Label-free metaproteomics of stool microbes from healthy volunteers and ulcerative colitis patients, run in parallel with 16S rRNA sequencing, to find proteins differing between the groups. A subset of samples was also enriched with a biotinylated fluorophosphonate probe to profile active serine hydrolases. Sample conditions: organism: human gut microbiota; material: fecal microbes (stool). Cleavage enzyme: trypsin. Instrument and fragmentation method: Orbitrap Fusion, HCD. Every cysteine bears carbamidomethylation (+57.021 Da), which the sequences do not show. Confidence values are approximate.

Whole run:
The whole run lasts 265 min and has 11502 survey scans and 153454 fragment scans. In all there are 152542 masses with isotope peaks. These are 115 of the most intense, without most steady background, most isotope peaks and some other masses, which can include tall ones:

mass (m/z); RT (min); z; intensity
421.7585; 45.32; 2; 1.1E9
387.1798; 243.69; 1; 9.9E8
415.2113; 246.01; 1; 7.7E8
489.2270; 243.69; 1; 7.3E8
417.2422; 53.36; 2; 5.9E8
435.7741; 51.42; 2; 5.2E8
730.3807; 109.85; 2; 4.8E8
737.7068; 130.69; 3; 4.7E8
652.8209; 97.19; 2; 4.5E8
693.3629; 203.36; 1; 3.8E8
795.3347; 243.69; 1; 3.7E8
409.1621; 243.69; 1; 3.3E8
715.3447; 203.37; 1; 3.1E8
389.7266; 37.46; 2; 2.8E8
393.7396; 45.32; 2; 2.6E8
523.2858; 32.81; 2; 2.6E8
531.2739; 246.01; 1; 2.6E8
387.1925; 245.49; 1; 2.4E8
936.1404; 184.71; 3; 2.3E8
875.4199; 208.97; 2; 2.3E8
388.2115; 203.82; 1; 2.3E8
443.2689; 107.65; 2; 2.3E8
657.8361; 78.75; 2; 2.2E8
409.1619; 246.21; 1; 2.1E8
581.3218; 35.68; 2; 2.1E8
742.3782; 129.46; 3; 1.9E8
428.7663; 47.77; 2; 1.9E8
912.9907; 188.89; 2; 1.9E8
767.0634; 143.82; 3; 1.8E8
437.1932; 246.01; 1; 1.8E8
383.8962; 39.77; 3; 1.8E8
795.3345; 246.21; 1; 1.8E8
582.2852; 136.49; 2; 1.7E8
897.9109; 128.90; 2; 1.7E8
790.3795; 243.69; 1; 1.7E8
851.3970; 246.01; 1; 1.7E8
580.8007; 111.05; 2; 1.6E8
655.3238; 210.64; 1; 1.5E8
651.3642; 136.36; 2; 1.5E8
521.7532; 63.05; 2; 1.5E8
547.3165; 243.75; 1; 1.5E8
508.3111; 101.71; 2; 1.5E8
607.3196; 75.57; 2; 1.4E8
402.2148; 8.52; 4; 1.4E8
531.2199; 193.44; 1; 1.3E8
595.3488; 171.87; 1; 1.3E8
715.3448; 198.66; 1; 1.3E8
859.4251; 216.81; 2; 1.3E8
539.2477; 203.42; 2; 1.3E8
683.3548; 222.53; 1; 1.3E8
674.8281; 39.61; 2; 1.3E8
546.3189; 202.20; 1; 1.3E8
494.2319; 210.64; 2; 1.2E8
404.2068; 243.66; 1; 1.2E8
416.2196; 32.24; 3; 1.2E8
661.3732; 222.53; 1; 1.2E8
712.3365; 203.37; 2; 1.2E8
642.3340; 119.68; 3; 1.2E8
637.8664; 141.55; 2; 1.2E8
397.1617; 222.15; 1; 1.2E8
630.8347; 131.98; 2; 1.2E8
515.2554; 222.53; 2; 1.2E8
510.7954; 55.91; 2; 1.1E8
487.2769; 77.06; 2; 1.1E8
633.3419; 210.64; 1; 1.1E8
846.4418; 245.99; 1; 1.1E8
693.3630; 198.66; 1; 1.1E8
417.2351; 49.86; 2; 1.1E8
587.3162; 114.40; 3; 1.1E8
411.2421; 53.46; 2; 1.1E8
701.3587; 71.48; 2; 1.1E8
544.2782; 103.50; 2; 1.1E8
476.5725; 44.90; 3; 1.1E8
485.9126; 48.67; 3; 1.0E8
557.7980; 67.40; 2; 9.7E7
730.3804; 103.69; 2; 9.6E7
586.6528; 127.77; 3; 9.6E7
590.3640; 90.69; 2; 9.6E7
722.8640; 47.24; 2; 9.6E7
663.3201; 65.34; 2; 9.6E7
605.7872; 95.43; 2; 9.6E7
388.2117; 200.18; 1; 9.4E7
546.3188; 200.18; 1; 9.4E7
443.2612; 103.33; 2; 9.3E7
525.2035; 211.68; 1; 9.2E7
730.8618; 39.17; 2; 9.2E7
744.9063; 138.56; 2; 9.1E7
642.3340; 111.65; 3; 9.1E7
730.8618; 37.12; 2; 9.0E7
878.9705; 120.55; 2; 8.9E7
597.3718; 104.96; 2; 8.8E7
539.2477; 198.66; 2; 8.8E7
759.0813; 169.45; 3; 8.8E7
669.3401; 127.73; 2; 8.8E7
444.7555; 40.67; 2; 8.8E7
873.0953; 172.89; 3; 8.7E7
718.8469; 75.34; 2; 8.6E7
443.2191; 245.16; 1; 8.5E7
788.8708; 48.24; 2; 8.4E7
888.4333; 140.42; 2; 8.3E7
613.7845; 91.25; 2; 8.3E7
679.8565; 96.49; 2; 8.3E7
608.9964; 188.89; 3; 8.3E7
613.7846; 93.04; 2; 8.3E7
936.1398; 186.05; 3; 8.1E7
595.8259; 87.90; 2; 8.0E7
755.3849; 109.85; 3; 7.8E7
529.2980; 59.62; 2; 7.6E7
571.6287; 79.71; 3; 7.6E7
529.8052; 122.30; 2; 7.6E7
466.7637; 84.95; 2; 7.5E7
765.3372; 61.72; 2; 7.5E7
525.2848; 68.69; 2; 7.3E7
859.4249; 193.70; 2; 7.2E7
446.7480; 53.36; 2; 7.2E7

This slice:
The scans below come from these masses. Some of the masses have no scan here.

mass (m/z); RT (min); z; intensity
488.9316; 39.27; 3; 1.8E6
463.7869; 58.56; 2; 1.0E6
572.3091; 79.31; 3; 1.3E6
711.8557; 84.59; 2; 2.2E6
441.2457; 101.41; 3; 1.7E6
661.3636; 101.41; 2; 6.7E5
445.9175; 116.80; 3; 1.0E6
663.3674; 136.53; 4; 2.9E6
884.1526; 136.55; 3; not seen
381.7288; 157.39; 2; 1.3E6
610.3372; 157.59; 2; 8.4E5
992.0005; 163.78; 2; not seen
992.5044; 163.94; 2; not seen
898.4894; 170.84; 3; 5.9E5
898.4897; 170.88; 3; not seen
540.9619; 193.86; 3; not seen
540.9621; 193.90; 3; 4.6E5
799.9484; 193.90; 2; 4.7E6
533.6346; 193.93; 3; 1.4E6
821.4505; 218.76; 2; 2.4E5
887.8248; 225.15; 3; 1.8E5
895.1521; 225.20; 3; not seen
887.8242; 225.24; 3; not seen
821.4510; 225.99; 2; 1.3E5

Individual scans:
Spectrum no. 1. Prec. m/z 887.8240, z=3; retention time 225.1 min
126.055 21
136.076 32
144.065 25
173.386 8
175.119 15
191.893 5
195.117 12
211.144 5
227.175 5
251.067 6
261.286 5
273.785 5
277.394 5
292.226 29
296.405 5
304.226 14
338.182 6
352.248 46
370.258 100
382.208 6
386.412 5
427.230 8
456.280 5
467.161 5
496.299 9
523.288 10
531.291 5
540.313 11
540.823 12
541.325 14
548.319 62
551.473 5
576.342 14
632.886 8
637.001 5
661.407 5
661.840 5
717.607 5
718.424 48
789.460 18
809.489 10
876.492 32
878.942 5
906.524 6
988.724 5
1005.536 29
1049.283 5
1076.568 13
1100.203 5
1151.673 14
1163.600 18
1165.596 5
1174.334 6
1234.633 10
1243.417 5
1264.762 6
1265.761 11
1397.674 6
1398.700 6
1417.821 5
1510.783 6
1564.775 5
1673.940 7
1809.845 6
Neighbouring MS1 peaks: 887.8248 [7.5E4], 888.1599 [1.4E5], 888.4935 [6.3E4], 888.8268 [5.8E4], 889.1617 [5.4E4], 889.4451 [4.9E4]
Match: LGANAILGVSLAALYASAESAGLPLYR - 0.99
Peak annotations:
136.076 → imm Y
175.119 → y1
211.144 → internal LP
227.175 → internal IL
338.182 → y2
427.230 → b5
523.288 → b6-NH3
531.291 → y4-NH3
540.313 → b6
548.319 → y4
661.407 → y5
718.424 → y6
789.460 → y7
809.489 → b9
876.492 → y8
1005.536 → y9
1076.568 → y10
1151.673 → b13
1163.600 → y11
1234.633 → y12
1264.762 → b14
1510.783 → y14

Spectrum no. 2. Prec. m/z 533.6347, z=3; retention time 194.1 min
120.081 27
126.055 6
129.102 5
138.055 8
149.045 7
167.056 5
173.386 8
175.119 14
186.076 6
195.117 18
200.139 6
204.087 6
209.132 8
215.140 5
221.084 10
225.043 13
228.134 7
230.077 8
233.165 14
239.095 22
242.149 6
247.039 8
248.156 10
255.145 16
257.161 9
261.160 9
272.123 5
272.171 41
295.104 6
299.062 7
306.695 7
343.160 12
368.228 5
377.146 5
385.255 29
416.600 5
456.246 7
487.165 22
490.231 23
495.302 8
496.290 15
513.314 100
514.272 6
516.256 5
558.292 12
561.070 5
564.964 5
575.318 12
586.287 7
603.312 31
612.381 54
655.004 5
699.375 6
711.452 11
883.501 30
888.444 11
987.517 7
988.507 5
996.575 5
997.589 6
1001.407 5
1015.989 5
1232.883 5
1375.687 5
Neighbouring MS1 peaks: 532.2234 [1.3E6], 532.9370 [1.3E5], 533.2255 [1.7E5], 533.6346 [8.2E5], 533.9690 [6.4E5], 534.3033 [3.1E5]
Match: LFDNILGDVVQIPR - 0.99
Peak annotations:
120.081 → imm F
175.119 → y1
200.139 → internal NI-CO
228.134 → internal NI
230.077 → internal DN
233.165 → a2
242.149 → internal QI
255.145 → y2-NH3
257.161 → y4(2+)
261.160 → b2
272.123 → internal GDV
272.171 → y2
306.695 → y5(2+)
343.160 → internal DNI
368.228 → y3-NH3
377.146 → internal FDN
385.255 → y3
456.246 → internal DNIL
490.231 → b4
495.302 → y4-H2O
496.290 → y4-NH3
513.314 → y4
575.318 → a5
586.287 → b5-NH3
603.312 → b5
612.381 → y5
699.375 → b6-NH3
711.452 → y6
883.501 → y8
888.444 → b8
987.517 → b9
996.575 → y9

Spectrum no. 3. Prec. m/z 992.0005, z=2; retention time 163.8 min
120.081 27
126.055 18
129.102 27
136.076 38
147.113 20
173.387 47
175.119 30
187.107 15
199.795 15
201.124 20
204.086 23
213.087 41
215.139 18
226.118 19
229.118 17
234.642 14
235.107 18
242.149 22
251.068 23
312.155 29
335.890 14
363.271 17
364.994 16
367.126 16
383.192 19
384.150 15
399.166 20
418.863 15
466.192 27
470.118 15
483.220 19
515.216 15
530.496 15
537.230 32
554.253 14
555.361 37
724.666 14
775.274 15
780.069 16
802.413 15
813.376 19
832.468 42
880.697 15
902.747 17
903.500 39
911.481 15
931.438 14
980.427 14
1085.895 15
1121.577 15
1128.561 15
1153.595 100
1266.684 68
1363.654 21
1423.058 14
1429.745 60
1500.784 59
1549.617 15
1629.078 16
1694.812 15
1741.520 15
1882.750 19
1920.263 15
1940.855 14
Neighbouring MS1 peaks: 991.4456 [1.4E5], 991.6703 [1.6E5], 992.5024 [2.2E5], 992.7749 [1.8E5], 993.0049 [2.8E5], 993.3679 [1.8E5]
Match: GNPDVAYLYSAYNPAVLR - 0.98
Peak annotations:
136.076 → imm Y
175.119 → y1
213.087 → internal PD
235.107 → internal AY
312.155 → internal PDV
367.126 → b4-NH3
383.192 → internal PDVA
384.150 → b4
466.192 → b5-NH3
483.220 → b5
537.230 → b6-NH3
554.253 → b6
555.361 → y5
813.376 → b8-NH3
832.468 → y7
903.500 → y8
1153.595 → y10
1266.684 → y11
1429.745 → y12
1500.784 → y13

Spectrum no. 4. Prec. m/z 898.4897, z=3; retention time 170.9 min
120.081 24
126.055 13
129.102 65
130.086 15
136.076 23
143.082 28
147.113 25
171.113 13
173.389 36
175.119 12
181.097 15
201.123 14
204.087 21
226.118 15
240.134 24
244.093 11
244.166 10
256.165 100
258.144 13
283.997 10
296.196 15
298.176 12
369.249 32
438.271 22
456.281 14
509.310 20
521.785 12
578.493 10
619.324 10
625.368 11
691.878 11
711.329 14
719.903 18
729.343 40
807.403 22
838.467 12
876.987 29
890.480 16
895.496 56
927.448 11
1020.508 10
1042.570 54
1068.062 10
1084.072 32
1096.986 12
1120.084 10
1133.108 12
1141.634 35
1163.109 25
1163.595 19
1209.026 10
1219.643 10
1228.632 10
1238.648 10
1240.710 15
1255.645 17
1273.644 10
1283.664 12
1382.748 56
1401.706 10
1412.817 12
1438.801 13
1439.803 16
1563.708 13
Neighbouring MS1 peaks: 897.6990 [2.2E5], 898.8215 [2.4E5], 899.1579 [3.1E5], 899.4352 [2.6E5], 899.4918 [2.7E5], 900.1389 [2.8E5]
Match: [Carbamyl]-VLISAPAKDDTTPTVVFGVNHDILK - 0.85 or other - 0.15
Peak annotations:
120.081 → imm F
129.102 → y1-H2O
130.086 → y1-NH3
143.082 → b1
147.113 → y1
201.123 → internal IS
240.134 → internal APA
256.165 → b2
298.176 → internal PTV
369.249 → b3
438.271 → b4-H2O
456.281 → b4
509.310 → b5-H2O
521.785 → y9(2+)
619.324 → b12-H2O(2+)
625.368 → y5
719.903 → y13(2+)
838.467 → y7
895.496 → y8
1042.570 → y9
1084.072 → y20(2+)
1141.634 → y10
1163.109 → y22(2+)
1219.643 → y23(2+)
1240.710 → y11
1255.645 → b12
1438.801 → y13
1439.803 → y13 13C

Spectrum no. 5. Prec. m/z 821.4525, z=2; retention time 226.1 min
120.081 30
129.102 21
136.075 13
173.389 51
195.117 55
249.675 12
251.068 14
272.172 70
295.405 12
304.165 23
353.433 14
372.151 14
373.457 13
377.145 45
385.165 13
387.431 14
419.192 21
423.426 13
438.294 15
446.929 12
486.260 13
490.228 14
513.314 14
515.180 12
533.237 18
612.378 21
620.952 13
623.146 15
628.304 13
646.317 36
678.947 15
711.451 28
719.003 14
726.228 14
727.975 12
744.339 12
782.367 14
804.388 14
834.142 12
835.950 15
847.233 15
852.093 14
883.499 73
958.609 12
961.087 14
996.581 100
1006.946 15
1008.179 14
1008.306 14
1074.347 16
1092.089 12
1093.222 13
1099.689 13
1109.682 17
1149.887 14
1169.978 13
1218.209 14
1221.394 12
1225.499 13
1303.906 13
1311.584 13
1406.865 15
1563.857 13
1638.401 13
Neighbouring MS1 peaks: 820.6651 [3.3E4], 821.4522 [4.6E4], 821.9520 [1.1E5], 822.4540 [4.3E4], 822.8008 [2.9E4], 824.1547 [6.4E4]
Compared with scan 2, the neutral mass is about 43.01 Da heavier. The peaks in common include scan 2's y2, y4, y5, y6, y8 and y9. Shifted by that mass: scan 2's b2 to 304.165, b4 to 533.237, b5 to 646.317.
Match: [Carbamyl]-LFDNILGDVVQIPR - 0.90
Peak annotations:
120.081 → imm F
129.102 → a1
272.172 → y2
304.165 → b2
377.145 → internal FDN
419.192 → b3
490.228 → internal FDNI
513.314 → y4
533.237 → b4
612.378 → y5
628.304 → b5-H2O
646.317 → b5
711.451 → y6
883.499 → y8
996.581 → y9

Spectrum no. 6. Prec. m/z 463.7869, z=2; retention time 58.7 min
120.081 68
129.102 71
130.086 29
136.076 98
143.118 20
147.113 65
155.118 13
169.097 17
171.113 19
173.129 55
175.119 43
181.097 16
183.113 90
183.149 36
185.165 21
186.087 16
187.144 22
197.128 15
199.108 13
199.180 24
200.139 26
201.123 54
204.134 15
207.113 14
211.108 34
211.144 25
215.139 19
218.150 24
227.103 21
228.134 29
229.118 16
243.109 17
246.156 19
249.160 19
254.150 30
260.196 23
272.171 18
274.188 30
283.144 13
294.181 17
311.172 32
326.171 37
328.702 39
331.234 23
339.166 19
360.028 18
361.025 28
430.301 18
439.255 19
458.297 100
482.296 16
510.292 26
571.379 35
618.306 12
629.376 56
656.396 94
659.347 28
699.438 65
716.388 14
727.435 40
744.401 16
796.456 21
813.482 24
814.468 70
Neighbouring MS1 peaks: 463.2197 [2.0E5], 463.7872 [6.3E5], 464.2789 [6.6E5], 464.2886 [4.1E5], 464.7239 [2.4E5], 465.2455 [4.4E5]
Match: LNGALPTIK - 0.90 or INLQTPIK - 0.05
Peak annotations for the first candidate:
129.102 → y1-H2O
130.086 → y1-NH3
147.113 → y1
200.139 → a2
211.108 → b2-NH3
228.134 → b2
243.109 → internal NGA
260.196 → y2
339.166 → b4-NH3
458.297 → y4
571.379 → y5
699.438 → y7
796.456 → y8-NH3
813.482 → y8

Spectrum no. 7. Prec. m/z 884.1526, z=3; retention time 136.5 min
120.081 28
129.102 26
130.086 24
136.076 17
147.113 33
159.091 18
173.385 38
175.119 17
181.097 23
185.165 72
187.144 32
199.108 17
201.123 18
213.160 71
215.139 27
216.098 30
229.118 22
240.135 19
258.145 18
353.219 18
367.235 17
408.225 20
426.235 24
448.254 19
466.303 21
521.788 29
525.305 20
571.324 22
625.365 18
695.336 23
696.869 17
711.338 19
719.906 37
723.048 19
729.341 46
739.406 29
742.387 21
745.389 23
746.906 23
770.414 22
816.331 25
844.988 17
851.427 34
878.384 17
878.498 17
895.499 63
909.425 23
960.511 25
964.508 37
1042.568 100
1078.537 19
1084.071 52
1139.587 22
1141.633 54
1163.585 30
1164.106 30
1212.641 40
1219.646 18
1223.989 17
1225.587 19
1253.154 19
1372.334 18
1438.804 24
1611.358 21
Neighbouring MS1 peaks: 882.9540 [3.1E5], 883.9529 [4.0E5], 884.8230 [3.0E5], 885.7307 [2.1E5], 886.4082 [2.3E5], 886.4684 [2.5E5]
Compared with scan 4, this peptide measures about 43.01 Da lighter. Shared peaks include that scan's y8, y9, y9(2+), y10, y13, y13(2+), y20(2+) and y23(2+). Shifted by that mass: that scan's b2 to 213.160, b12 to 1212.641.
Match: VLISAPAKDDTTPTVVFGVNHDILK - 0.90
Peak annotations:
120.081 → imm F
129.102 → y1-H2O
130.086 → y1-NH3
147.113 → y1
181.097 → internal TP-H2O
185.165 → a2
187.144 → y3(2+)
199.108 → internal TP
201.123 → internal IS
213.160 → b2
229.118 → internal DI
240.135 → internal APA
448.254 → y8(2+)
466.303 → b5-H2O
521.788 → y9(2+)
571.324 → y10(2+)
625.365 → y5
696.869 → b14-H2O(2+)
719.906 → y13(2+)
739.406 → y6
878.498 → b9-NH3
895.499 → y8
1042.568 → y9
1084.071 → y20(2+)
1139.587 → b22(2+)
1141.633 → y10
1212.641 → b12
1219.646 → y23(2+)
1438.804 → y13

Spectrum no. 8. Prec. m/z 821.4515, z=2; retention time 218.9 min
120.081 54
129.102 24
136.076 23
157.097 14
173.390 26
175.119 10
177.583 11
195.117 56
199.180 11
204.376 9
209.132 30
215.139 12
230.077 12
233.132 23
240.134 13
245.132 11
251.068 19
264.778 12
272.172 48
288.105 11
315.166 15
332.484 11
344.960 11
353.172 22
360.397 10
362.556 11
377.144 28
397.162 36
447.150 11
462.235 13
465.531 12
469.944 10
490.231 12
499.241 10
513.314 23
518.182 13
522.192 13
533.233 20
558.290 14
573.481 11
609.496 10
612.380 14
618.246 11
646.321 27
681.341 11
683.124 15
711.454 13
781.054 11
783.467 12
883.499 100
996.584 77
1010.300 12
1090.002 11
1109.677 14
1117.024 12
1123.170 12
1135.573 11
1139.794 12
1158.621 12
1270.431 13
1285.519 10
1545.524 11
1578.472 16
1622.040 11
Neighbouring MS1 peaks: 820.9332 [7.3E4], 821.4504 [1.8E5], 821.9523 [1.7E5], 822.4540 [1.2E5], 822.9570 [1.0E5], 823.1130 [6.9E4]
Same precursor as scan 5, but 7 min earlier. Recurring here: scan 5's b4, b5, y2, y4, y5, y6, y8 and y9.
Match: [Carbamyl]-LFDNILGDVVQIPR - 0.90
Peak annotations:
120.081 → imm F
129.102 → a1
157.097 → b1
175.119 → y1
272.172 → y2
377.144 → internal FDN
490.231 → internal FDNI
513.314 → y4
533.233 → b4
612.380 → y5
646.321 → b5
711.454 → y6
883.499 → y8
996.584 → y9
1109.677 → y10

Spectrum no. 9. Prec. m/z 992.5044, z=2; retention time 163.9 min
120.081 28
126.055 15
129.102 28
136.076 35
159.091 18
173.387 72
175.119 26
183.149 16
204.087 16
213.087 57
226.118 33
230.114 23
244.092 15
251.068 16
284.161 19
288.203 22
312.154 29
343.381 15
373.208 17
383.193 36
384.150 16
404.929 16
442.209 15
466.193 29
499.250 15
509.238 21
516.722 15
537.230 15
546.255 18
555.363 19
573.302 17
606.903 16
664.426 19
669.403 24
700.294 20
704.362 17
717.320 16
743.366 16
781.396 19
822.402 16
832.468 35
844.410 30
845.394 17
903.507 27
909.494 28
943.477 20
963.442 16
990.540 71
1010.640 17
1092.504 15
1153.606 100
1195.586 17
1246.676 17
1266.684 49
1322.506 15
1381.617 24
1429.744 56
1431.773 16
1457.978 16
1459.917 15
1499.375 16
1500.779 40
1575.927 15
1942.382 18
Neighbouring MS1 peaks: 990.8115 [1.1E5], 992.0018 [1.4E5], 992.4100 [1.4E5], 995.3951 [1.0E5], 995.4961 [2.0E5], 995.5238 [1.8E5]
Match: GNPDVAYLYSAYNPAVLR as its M+1 isotope - 0.99
Peak annotations:
136.076 → imm Y
175.119 → y1
288.203 → y2
312.154 → internal PDV
383.193 → internal PDVA
384.150 → b4
466.193 → b5-NH3
537.230 → b6-NH3
546.255 → internal PDVAY
555.363 → y5
669.403 → y6
700.294 → b7-NH3
717.320 → b7
832.468 → y7
903.507 → y8
990.540 → y9
1153.606 → y10
1266.684 → y11
1429.744 → y12
1500.779 → y13

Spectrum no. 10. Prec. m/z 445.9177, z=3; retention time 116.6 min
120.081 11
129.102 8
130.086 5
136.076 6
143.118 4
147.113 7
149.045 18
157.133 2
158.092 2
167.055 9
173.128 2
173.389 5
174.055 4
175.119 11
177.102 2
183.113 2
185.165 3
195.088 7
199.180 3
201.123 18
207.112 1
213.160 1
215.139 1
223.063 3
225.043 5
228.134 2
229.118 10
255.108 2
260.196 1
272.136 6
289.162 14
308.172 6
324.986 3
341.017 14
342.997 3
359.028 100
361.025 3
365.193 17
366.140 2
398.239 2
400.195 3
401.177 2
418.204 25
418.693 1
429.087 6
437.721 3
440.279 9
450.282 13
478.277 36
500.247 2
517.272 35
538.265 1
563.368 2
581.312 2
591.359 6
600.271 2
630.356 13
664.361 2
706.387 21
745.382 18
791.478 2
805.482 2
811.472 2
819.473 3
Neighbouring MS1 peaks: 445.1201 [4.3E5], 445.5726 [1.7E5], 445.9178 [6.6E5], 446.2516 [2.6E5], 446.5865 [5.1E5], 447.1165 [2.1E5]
Match: no reliable match

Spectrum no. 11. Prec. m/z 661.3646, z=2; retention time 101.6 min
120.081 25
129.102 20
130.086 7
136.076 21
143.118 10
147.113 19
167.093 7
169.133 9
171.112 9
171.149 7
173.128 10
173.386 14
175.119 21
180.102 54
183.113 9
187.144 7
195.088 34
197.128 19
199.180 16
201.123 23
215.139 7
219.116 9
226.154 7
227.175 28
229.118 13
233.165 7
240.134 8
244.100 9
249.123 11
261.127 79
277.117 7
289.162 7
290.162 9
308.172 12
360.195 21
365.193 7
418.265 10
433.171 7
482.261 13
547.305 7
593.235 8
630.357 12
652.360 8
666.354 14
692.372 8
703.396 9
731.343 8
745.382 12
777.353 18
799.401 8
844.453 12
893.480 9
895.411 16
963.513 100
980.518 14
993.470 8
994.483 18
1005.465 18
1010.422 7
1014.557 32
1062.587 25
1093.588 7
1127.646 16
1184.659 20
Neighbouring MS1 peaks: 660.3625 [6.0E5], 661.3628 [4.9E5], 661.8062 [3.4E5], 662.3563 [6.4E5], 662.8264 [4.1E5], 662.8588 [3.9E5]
Match: HGIGVIDIVENR - 0.99
Peak annotations:
167.093 → a2
175.119 → y1
195.088 → b2
289.162 → y2
290.162 → b3-H2O
308.172 → b3
365.193 → b4
630.357 → y5
652.360 → p-H2O(2+)
692.372 → b7
745.382 → y6
1014.557 → y9
1127.646 → y10
1184.659 → y11

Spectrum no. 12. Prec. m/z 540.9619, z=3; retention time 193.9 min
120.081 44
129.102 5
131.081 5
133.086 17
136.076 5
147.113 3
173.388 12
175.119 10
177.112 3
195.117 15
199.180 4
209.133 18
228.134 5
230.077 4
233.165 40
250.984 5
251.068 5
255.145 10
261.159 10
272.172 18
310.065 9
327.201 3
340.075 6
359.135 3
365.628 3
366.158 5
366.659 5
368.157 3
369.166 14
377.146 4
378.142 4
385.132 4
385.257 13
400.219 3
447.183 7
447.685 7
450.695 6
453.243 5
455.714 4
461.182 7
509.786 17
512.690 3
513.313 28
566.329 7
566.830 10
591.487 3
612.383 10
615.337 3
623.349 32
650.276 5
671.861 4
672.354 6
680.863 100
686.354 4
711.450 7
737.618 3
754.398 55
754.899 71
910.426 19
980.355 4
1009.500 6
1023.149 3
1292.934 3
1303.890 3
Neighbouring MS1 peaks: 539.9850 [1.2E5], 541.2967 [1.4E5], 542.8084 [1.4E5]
Relative to scan 2, this peptide measures about 21.98 Da heavier. The peaks in common include that scan's b2, y1, y2, y3, y4, y5 and y6. Moved by the same mass: that scan's b8 to 910.426, b9 to 1009.500.
Match: LFDNILGDVVQIPR, carrying a sodium ion in place of a proton (+21.982 Da) at an undetermined site - 0.90
Peak annotations:
120.081 → imm F
175.119 → y1
228.134 → internal NI
230.077 → internal DN
233.165 → a2
255.145 → y2-NH3
261.159 → b2
272.172 → y2
327.201 → internal VVQ
377.146 → internal FDN
385.257 → y3
453.243 → y8(2+)
509.786 → y9(2+)
513.313 → y4
566.329 → y10(2+)
566.830 → y10(2+) 13C
612.383 → y5
623.349 → y11(2+)
671.861 → y12-H2O(2+)
672.354 → y12-NH3(2+)
680.863 → y12(2+)
711.450 → y6
754.398 → y13(2+)
754.899 → y13(2+) 13C
910.426 → b8
1009.500 → b9

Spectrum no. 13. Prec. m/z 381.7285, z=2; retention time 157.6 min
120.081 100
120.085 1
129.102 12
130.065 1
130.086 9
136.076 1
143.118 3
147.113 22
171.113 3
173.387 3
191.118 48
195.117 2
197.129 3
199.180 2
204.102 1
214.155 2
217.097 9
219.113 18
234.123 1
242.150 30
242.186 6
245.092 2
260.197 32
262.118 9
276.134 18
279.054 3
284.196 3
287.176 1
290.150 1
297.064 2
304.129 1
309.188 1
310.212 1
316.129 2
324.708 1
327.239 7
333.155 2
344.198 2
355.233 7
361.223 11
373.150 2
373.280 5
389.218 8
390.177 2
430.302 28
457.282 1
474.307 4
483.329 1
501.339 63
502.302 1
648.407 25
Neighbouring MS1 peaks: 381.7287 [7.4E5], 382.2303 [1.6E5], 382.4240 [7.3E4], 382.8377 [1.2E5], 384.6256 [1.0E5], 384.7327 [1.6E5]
Match: [Carbamyl]-AFAGLIK - 0.40 or [Carbamyl]-AFAGLLK - 0.40 or other - 0.20
Peak annotations for the first candidate:
120.081 → imm F
129.102 → y1-H2O
130.086 → y1-NH3
143.118 → internal GL-CO
147.113 → y1
171.113 → internal GL
191.118 → internal FA-CO
219.113 → internal FA
234.123 → a2
242.150 → internal AGL
242.186 → y2-H2O
260.197 → y2
262.118 → b2
276.134 → internal FAG
284.196 → internal GLI
324.708 → y6(2+)
333.155 → b3
355.233 → internal AGLI
373.280 → y3
389.218 → internal FAGL
390.177 → b4
430.302 → y4
501.339 → y5
648.407 → y6

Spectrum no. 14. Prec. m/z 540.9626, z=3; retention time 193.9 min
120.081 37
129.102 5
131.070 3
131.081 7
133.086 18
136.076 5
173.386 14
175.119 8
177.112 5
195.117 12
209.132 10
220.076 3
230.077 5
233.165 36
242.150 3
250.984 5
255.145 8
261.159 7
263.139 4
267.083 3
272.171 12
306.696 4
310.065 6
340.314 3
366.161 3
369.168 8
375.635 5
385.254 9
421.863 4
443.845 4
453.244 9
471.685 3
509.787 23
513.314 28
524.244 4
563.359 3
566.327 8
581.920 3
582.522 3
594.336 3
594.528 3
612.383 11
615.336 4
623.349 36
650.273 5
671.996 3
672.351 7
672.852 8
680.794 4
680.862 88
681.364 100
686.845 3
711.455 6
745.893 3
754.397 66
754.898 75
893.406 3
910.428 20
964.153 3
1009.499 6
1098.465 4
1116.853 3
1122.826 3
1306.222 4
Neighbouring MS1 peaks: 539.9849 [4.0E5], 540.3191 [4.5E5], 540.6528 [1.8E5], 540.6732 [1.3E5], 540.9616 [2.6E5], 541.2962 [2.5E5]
The same precursor as scan 12 and at about the same time. The peaks in common include that scan's y5, y6, y8(2+), y9(2+), y10(2+), y11(2+), y12(2+) and y13(2+).
Match: LFDNILGDVVQIPR plus a sodium ion in place of a proton (+21.982 Da), site not determined - 0.90
Peak annotations:
120.081 → imm F
175.119 → y1
230.077 → internal DN
233.165 → a2
242.150 → internal QI
255.145 → y2-NH3
261.159 → b2
272.171 → y2
306.696 → y5(2+)
385.254 → y3
453.244 → y8(2+)
509.787 → y9(2+)
513.314 → y4
566.327 → y10(2+)
612.383 → y5
623.349 → y11(2+)
672.351 → y12-NH3(2+)
672.852 → y12-NH3(2+) 13C
680.862 → y12(2+)
681.364 → y12(2+) 13C
711.455 → y6
754.397 → y13(2+)
754.898 → y13(2+) 13C
893.406 → b8-NH3
910.428 → b8
1009.499 → b9

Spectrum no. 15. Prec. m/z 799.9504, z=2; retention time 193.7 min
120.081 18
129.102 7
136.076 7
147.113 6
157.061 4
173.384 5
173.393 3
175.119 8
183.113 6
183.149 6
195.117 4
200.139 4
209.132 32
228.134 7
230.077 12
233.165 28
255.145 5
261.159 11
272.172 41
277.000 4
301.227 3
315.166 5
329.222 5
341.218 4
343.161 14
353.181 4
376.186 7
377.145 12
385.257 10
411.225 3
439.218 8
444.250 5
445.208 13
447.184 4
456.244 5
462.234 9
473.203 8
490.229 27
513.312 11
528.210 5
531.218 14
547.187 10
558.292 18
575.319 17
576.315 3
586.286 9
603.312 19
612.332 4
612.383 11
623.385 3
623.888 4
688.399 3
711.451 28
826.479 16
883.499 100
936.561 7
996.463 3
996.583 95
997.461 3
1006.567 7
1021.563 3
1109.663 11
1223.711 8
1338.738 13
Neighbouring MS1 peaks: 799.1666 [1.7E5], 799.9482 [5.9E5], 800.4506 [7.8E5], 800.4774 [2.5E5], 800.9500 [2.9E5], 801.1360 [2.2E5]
Same neutral mass as scan 2, at another charge and at about the same time. The peaks in common include scan 2's y1, y2, y3, y4, y5, y6, y8 and y9.
Match: LFDNILGDVVQIPR - 0.99
Peak annotations:
120.081 → imm F
175.119 → y1
200.139 → internal NI-CO
228.134 → internal NI
230.077 → internal DN
233.165 → a2
255.145 → y2-NH3
261.159 → b2
272.172 → y2
341.218 → internal NIL
343.161 → internal DNI
376.186 → b3
377.145 → internal FDN
385.257 → y3
456.244 → internal DNIL
462.234 → a4
473.203 → b4-NH3
490.229 → b4
513.312 → y4
575.319 → a5
586.286 → b5-NH3
603.312 → b5
612.383 → y5
711.451 → y6
826.479 → y7
883.499 → y8
996.583 → y9
1109.663 → y10
1223.711 → y11
1338.738 → y12

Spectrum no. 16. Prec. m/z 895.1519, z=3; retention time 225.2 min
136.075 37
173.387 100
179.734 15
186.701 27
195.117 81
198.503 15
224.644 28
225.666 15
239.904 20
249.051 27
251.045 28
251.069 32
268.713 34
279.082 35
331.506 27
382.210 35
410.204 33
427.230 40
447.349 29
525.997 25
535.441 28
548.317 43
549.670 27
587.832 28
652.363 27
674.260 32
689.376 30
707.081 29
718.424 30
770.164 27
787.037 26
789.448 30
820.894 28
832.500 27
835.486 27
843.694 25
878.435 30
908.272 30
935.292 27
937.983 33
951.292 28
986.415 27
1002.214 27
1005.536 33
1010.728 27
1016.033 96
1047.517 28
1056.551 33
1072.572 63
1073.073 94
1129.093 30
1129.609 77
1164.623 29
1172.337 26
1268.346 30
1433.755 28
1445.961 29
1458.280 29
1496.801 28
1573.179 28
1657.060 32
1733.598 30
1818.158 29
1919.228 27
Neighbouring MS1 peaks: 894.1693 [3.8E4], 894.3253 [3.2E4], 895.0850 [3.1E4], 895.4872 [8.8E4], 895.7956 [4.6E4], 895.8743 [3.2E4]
Match: LGANAILGVSLAALYASAESAGLPLYR, carrying a sodium ion in place of a proton (+21.982 Da) at an undetermined site - 0.40 or other - 0.60
Peak annotations:
136.075 → imm Y
410.204 → b5-NH3
427.230 → b5
548.317 → y4
718.424 → y6
937.983 → y18(2+)
1016.033 → y20(2+)
1072.572 → y21(2+)
1073.073 → y21(2+) 13C
1164.623 → y23(2+)

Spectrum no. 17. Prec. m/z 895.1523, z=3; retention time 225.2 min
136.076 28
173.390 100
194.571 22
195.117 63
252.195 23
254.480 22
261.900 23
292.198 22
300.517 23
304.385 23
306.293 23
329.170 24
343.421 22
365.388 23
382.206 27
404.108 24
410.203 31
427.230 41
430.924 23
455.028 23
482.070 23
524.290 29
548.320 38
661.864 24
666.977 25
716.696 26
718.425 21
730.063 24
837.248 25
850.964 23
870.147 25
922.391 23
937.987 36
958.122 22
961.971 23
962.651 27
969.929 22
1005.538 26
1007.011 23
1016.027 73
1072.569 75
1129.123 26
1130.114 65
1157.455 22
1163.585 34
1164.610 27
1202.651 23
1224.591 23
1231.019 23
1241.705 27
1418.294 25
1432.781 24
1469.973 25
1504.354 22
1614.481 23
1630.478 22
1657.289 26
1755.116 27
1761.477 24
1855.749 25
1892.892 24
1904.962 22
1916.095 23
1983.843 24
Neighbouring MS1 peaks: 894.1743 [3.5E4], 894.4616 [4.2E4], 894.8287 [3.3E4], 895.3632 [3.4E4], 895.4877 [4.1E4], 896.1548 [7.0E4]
Match: unknown

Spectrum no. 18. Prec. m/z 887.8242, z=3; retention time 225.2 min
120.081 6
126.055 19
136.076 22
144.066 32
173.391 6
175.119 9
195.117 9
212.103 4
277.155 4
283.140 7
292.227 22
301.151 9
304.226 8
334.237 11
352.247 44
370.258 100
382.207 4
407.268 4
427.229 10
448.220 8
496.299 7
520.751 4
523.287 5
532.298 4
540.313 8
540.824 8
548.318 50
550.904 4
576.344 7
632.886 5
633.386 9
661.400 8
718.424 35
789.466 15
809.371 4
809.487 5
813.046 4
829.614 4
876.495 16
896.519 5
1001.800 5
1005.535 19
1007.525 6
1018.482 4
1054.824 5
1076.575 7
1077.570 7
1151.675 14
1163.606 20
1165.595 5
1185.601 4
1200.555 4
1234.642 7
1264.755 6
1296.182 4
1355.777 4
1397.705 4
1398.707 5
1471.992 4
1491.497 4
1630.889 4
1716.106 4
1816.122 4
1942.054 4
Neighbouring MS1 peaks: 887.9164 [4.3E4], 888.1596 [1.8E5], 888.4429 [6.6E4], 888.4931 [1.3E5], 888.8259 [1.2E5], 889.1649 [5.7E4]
Same precursor as scan 1 and at about the same time. Recurring here: scan 1's y5, y6, y7, y8, y9, y10, y11 and y12.
Match: LGANAILGVSLAALYASAESAGLPLYR - 0.99
Peak annotations:
136.076 → imm Y
175.119 → y1
427.229 → b5
523.287 → b6-NH3
540.313 → b6
548.318 → y4
661.400 → y5
718.424 → y6
789.466 → y7
809.487 → b9
876.495 → y8
896.519 → b10
1005.535 → y9
1076.575 → y10
1077.570 → y10 13C
1151.675 → b13
1163.606 → y11
1234.642 → y12
1264.755 → b14
1397.705 → y13
1398.707 → y13 13C

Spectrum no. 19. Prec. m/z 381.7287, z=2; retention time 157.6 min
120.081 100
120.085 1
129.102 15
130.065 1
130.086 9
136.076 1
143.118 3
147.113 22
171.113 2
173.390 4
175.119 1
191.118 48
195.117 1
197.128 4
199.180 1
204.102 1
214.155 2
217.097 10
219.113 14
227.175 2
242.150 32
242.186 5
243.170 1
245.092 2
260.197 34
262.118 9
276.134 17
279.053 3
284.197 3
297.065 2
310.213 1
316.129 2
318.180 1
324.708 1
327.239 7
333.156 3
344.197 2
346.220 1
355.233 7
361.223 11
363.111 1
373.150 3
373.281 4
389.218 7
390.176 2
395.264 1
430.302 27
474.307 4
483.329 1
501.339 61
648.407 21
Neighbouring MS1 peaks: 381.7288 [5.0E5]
Match: [Carbamyl]-AFAGLIK - 0.45 or [Carbamyl]-AFAGLLK - 0.45 or other - 0.10
Peak annotations for the first candidate:
120.081 → imm F
129.102 → y1-H2O
130.086 → y1-NH3
143.118 → internal GL-CO
147.113 → y1
171.113 → internal GL
191.118 → internal FA-CO
199.180 → internal LI-CO
219.113 → internal FA
227.175 → internal LI
242.150 → internal AGL
242.186 → y2-H2O
243.170 → y2-NH3
260.197 → y2
262.118 → b2
276.134 → internal FAG
284.197 → internal GLI
324.708 → y6(2+)
333.156 → b3
355.233 → internal AGLI
373.281 → y3
389.218 → internal FAGL
390.176 → b4
430.302 → y4
501.339 → y5
648.407 → y6

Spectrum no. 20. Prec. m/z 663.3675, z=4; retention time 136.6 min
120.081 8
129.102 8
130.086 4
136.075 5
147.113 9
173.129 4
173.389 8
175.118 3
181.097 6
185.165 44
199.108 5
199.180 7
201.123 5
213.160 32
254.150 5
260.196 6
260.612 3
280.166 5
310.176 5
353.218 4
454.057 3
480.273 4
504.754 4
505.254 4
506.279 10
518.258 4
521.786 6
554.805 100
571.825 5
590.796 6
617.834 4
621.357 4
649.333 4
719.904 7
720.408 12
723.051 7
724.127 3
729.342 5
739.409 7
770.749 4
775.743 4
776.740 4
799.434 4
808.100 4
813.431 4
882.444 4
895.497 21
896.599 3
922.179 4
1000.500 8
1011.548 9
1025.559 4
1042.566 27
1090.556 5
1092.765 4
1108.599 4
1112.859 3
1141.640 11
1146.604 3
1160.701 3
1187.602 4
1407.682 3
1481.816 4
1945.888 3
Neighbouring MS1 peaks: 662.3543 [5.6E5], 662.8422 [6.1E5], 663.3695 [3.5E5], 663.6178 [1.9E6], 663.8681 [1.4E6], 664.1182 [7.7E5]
The same neutral mass as scan 7, in a different charge state and at about the same time. Shared peaks include scan 7's b2, y1, y6, y8, y9, y9(2+), y10 and y13(2+).
Match: VLISAPAKDDTTPTVVFGVNHDILK - 0.90
Peak annotations:
120.081 → imm F
129.102 → y1-H2O
130.086 → y1-NH3
147.113 → y1
173.129 → internal IS-CO
181.097 → internal TP-H2O
185.165 → a2
199.108 → internal TP
201.123 → internal IS
213.160 → b2
260.196 → y2
280.166 → y7(3+)
480.273 → y13(3+)
521.786 → y9(2+)
719.904 → y13(2+)
720.408 → y13(2+) 13C
723.051 → y20(3+)
739.409 → y6
775.743 → y22(3+)
813.431 → y23(3+)
895.497 → y8
1042.566 → y9
1141.640 → y10
1187.602 → b23-NH3(2+)

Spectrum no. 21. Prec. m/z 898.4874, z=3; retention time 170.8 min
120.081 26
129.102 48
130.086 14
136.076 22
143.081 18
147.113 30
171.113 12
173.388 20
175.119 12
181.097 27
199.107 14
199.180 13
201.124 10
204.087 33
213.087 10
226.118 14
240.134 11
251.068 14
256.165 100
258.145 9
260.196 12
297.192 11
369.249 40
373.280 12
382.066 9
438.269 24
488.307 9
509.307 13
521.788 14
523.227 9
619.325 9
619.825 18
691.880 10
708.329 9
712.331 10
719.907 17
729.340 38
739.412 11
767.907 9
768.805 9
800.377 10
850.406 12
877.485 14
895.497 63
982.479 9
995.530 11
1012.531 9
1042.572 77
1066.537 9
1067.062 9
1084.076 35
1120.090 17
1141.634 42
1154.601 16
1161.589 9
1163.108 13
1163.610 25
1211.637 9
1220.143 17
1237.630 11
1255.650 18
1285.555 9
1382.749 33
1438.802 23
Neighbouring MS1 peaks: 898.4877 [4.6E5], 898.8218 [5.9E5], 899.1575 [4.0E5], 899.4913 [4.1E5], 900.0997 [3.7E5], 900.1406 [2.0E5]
Same precursor as scan 4 and at about the same time. Recurring here: that scan's y8, y9, y9(2+), y10, y13, y13(2+), y20(2+) and y22(2+).
Match: [Carbamyl]-VLISAPAKDDTTPTVVFGVNHDILK - 0.85 or other - 0.15
Peak annotations:
120.081 → imm F
129.102 → y1-H2O
130.086 → y1-NH3
143.081 → b1
147.113 → y1
171.113 → internal TP-CO
181.097 → internal TP-H2O
199.107 → internal TP
201.124 → internal IS
240.134 → internal APA
256.165 → b2
260.196 → y2
297.192 → internal PAK
369.249 → b3
373.280 → y3
438.269 → b4-H2O
488.307 → y4
509.307 → b5-H2O
521.788 → y9(2+)
619.325 → b12-H2O(2+)
719.907 → y13(2+)
739.412 → y6
767.907 → b15-H2O(2+)
877.485 → y8-H2O
895.497 → y8
1042.572 → y9
1084.076 → y20(2+)
1141.634 → y10
1154.601 → b11
1163.108 → y22(2+)
1163.610 → y22(2+) 13C
1237.630 → b12-H2O
1255.650 → b12
1438.802 → y13

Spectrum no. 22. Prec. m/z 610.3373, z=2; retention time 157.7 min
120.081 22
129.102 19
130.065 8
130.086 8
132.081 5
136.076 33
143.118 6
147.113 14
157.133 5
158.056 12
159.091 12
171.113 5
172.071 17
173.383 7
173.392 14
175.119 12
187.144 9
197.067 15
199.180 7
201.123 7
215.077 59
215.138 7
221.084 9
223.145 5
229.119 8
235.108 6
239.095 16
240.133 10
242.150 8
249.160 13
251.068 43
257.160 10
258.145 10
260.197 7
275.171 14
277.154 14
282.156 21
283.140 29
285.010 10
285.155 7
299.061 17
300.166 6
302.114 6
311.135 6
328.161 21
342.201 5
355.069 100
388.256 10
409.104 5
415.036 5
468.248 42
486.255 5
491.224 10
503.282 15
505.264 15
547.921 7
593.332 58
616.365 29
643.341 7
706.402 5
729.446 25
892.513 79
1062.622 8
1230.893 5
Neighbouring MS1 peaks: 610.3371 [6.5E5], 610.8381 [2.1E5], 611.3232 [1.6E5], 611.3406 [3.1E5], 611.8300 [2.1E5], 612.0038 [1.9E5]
Match: [Carbamyl]-NGIYIIDLQK - 0.85 or other - 0.15
Peak annotations:
129.102 → y1-H2O
130.086 → y1-NH3
136.076 → imm Y
147.113 → y1
158.056 → b1
197.067 → b2-H2O
215.077 → b2
257.160 → y2-H2O
258.145 → y2-NH3
275.171 → y2
300.166 → a3
311.135 → b3-NH3
328.161 → b3
342.201 → internal IID
388.256 → y3
486.255 → y4-NH3
491.224 → b4
503.282 → y4
505.264 → internal YIID
616.365 → y5
729.446 → y6
892.513 → y7
1062.622 → y9

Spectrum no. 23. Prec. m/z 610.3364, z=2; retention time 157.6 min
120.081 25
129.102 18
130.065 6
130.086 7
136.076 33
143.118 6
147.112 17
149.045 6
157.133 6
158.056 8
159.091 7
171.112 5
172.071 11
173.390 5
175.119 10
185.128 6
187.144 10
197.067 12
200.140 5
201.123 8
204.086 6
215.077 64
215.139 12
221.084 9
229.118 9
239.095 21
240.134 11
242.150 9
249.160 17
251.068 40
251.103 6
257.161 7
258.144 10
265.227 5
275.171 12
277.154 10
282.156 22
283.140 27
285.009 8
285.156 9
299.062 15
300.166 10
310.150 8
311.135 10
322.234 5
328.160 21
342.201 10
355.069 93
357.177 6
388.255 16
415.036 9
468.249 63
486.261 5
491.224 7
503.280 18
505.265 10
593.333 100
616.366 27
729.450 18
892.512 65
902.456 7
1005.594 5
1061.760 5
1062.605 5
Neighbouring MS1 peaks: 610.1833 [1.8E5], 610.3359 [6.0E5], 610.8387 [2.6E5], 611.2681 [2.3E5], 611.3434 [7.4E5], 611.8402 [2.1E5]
The same precursor as scan 22 and at about the same time. The peaks in common include scan 22's b4, y1, y2, y3, y4, y5, y6 and y7.
Match: [Carbamyl]-NGIYIIDLQK - 0.85 or other - 0.15
Peak annotations:
129.102 → y1-H2O
130.086 → y1-NH3
136.076 → imm Y
147.112 → y1
158.056 → b1
197.067 → b2-H2O
215.077 → b2
257.161 → y2-H2O
258.144 → y2-NH3
275.171 → y2
300.166 → a3
310.150 → b3-H2O
311.135 → b3-NH3
328.160 → b3
342.201 → internal IID
357.177 → internal DLQ
388.255 → y3
491.224 → b4
503.280 → y4
505.265 → internal YIID
616.366 → y5
729.450 → y6
892.512 → y7
1005.594 → y8

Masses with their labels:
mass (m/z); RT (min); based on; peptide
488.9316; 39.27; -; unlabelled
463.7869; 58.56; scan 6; LNGALPTIK
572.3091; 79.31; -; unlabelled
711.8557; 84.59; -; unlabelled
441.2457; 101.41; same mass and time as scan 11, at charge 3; HGIGVIDIVENR
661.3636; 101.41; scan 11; HGIGVIDIVENR
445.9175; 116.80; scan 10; unlabelled
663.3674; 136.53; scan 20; VLISAPAKDDTTPTVVFGVNHDILK
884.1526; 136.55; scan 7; VLISAPAKDDTTPTVVFGVNHDILK
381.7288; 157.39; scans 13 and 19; [Carbamyl]-AFAGLIK (I or L uncertain)
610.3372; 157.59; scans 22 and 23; [Carbamyl]-NGIYIIDLQK
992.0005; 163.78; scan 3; GNPDVAYLYSAYNPAVLR
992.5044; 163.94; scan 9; GNPDVAYLYSAYNPAVLR as its M+1 isotope
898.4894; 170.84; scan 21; [Carbamyl]-VLISAPAKDDTTPTVVFGVNHDILK
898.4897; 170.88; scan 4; [Carbamyl]-VLISAPAKDDTTPTVVFGVNHDILK
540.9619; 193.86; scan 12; LFDNILGDVVQIPR with a sodium ion in place of a proton (+21.982 Da); the site is not settled
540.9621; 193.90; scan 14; LFDNILGDVVQIPR with a sodium ion in place of a proton (+21.982 Da); the site is not settled
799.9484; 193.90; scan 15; LFDNILGDVVQIPR
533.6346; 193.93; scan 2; LFDNILGDVVQIPR
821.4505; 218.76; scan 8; [Carbamyl]-LFDNILGDVVQIPR
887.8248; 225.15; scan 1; LGANAILGVSLAALYASAESAGLPLYR
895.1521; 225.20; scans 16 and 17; LGANAILGVSLAALYASAESAGLPLYR plus a sodium ion in place of a proton (+21.982 Da), site not determined (only a guess)
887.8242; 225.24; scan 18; LGANAILGVSLAALYASAESAGLPLYR
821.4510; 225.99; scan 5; [Carbamyl]-LFDNILGDVVQIPR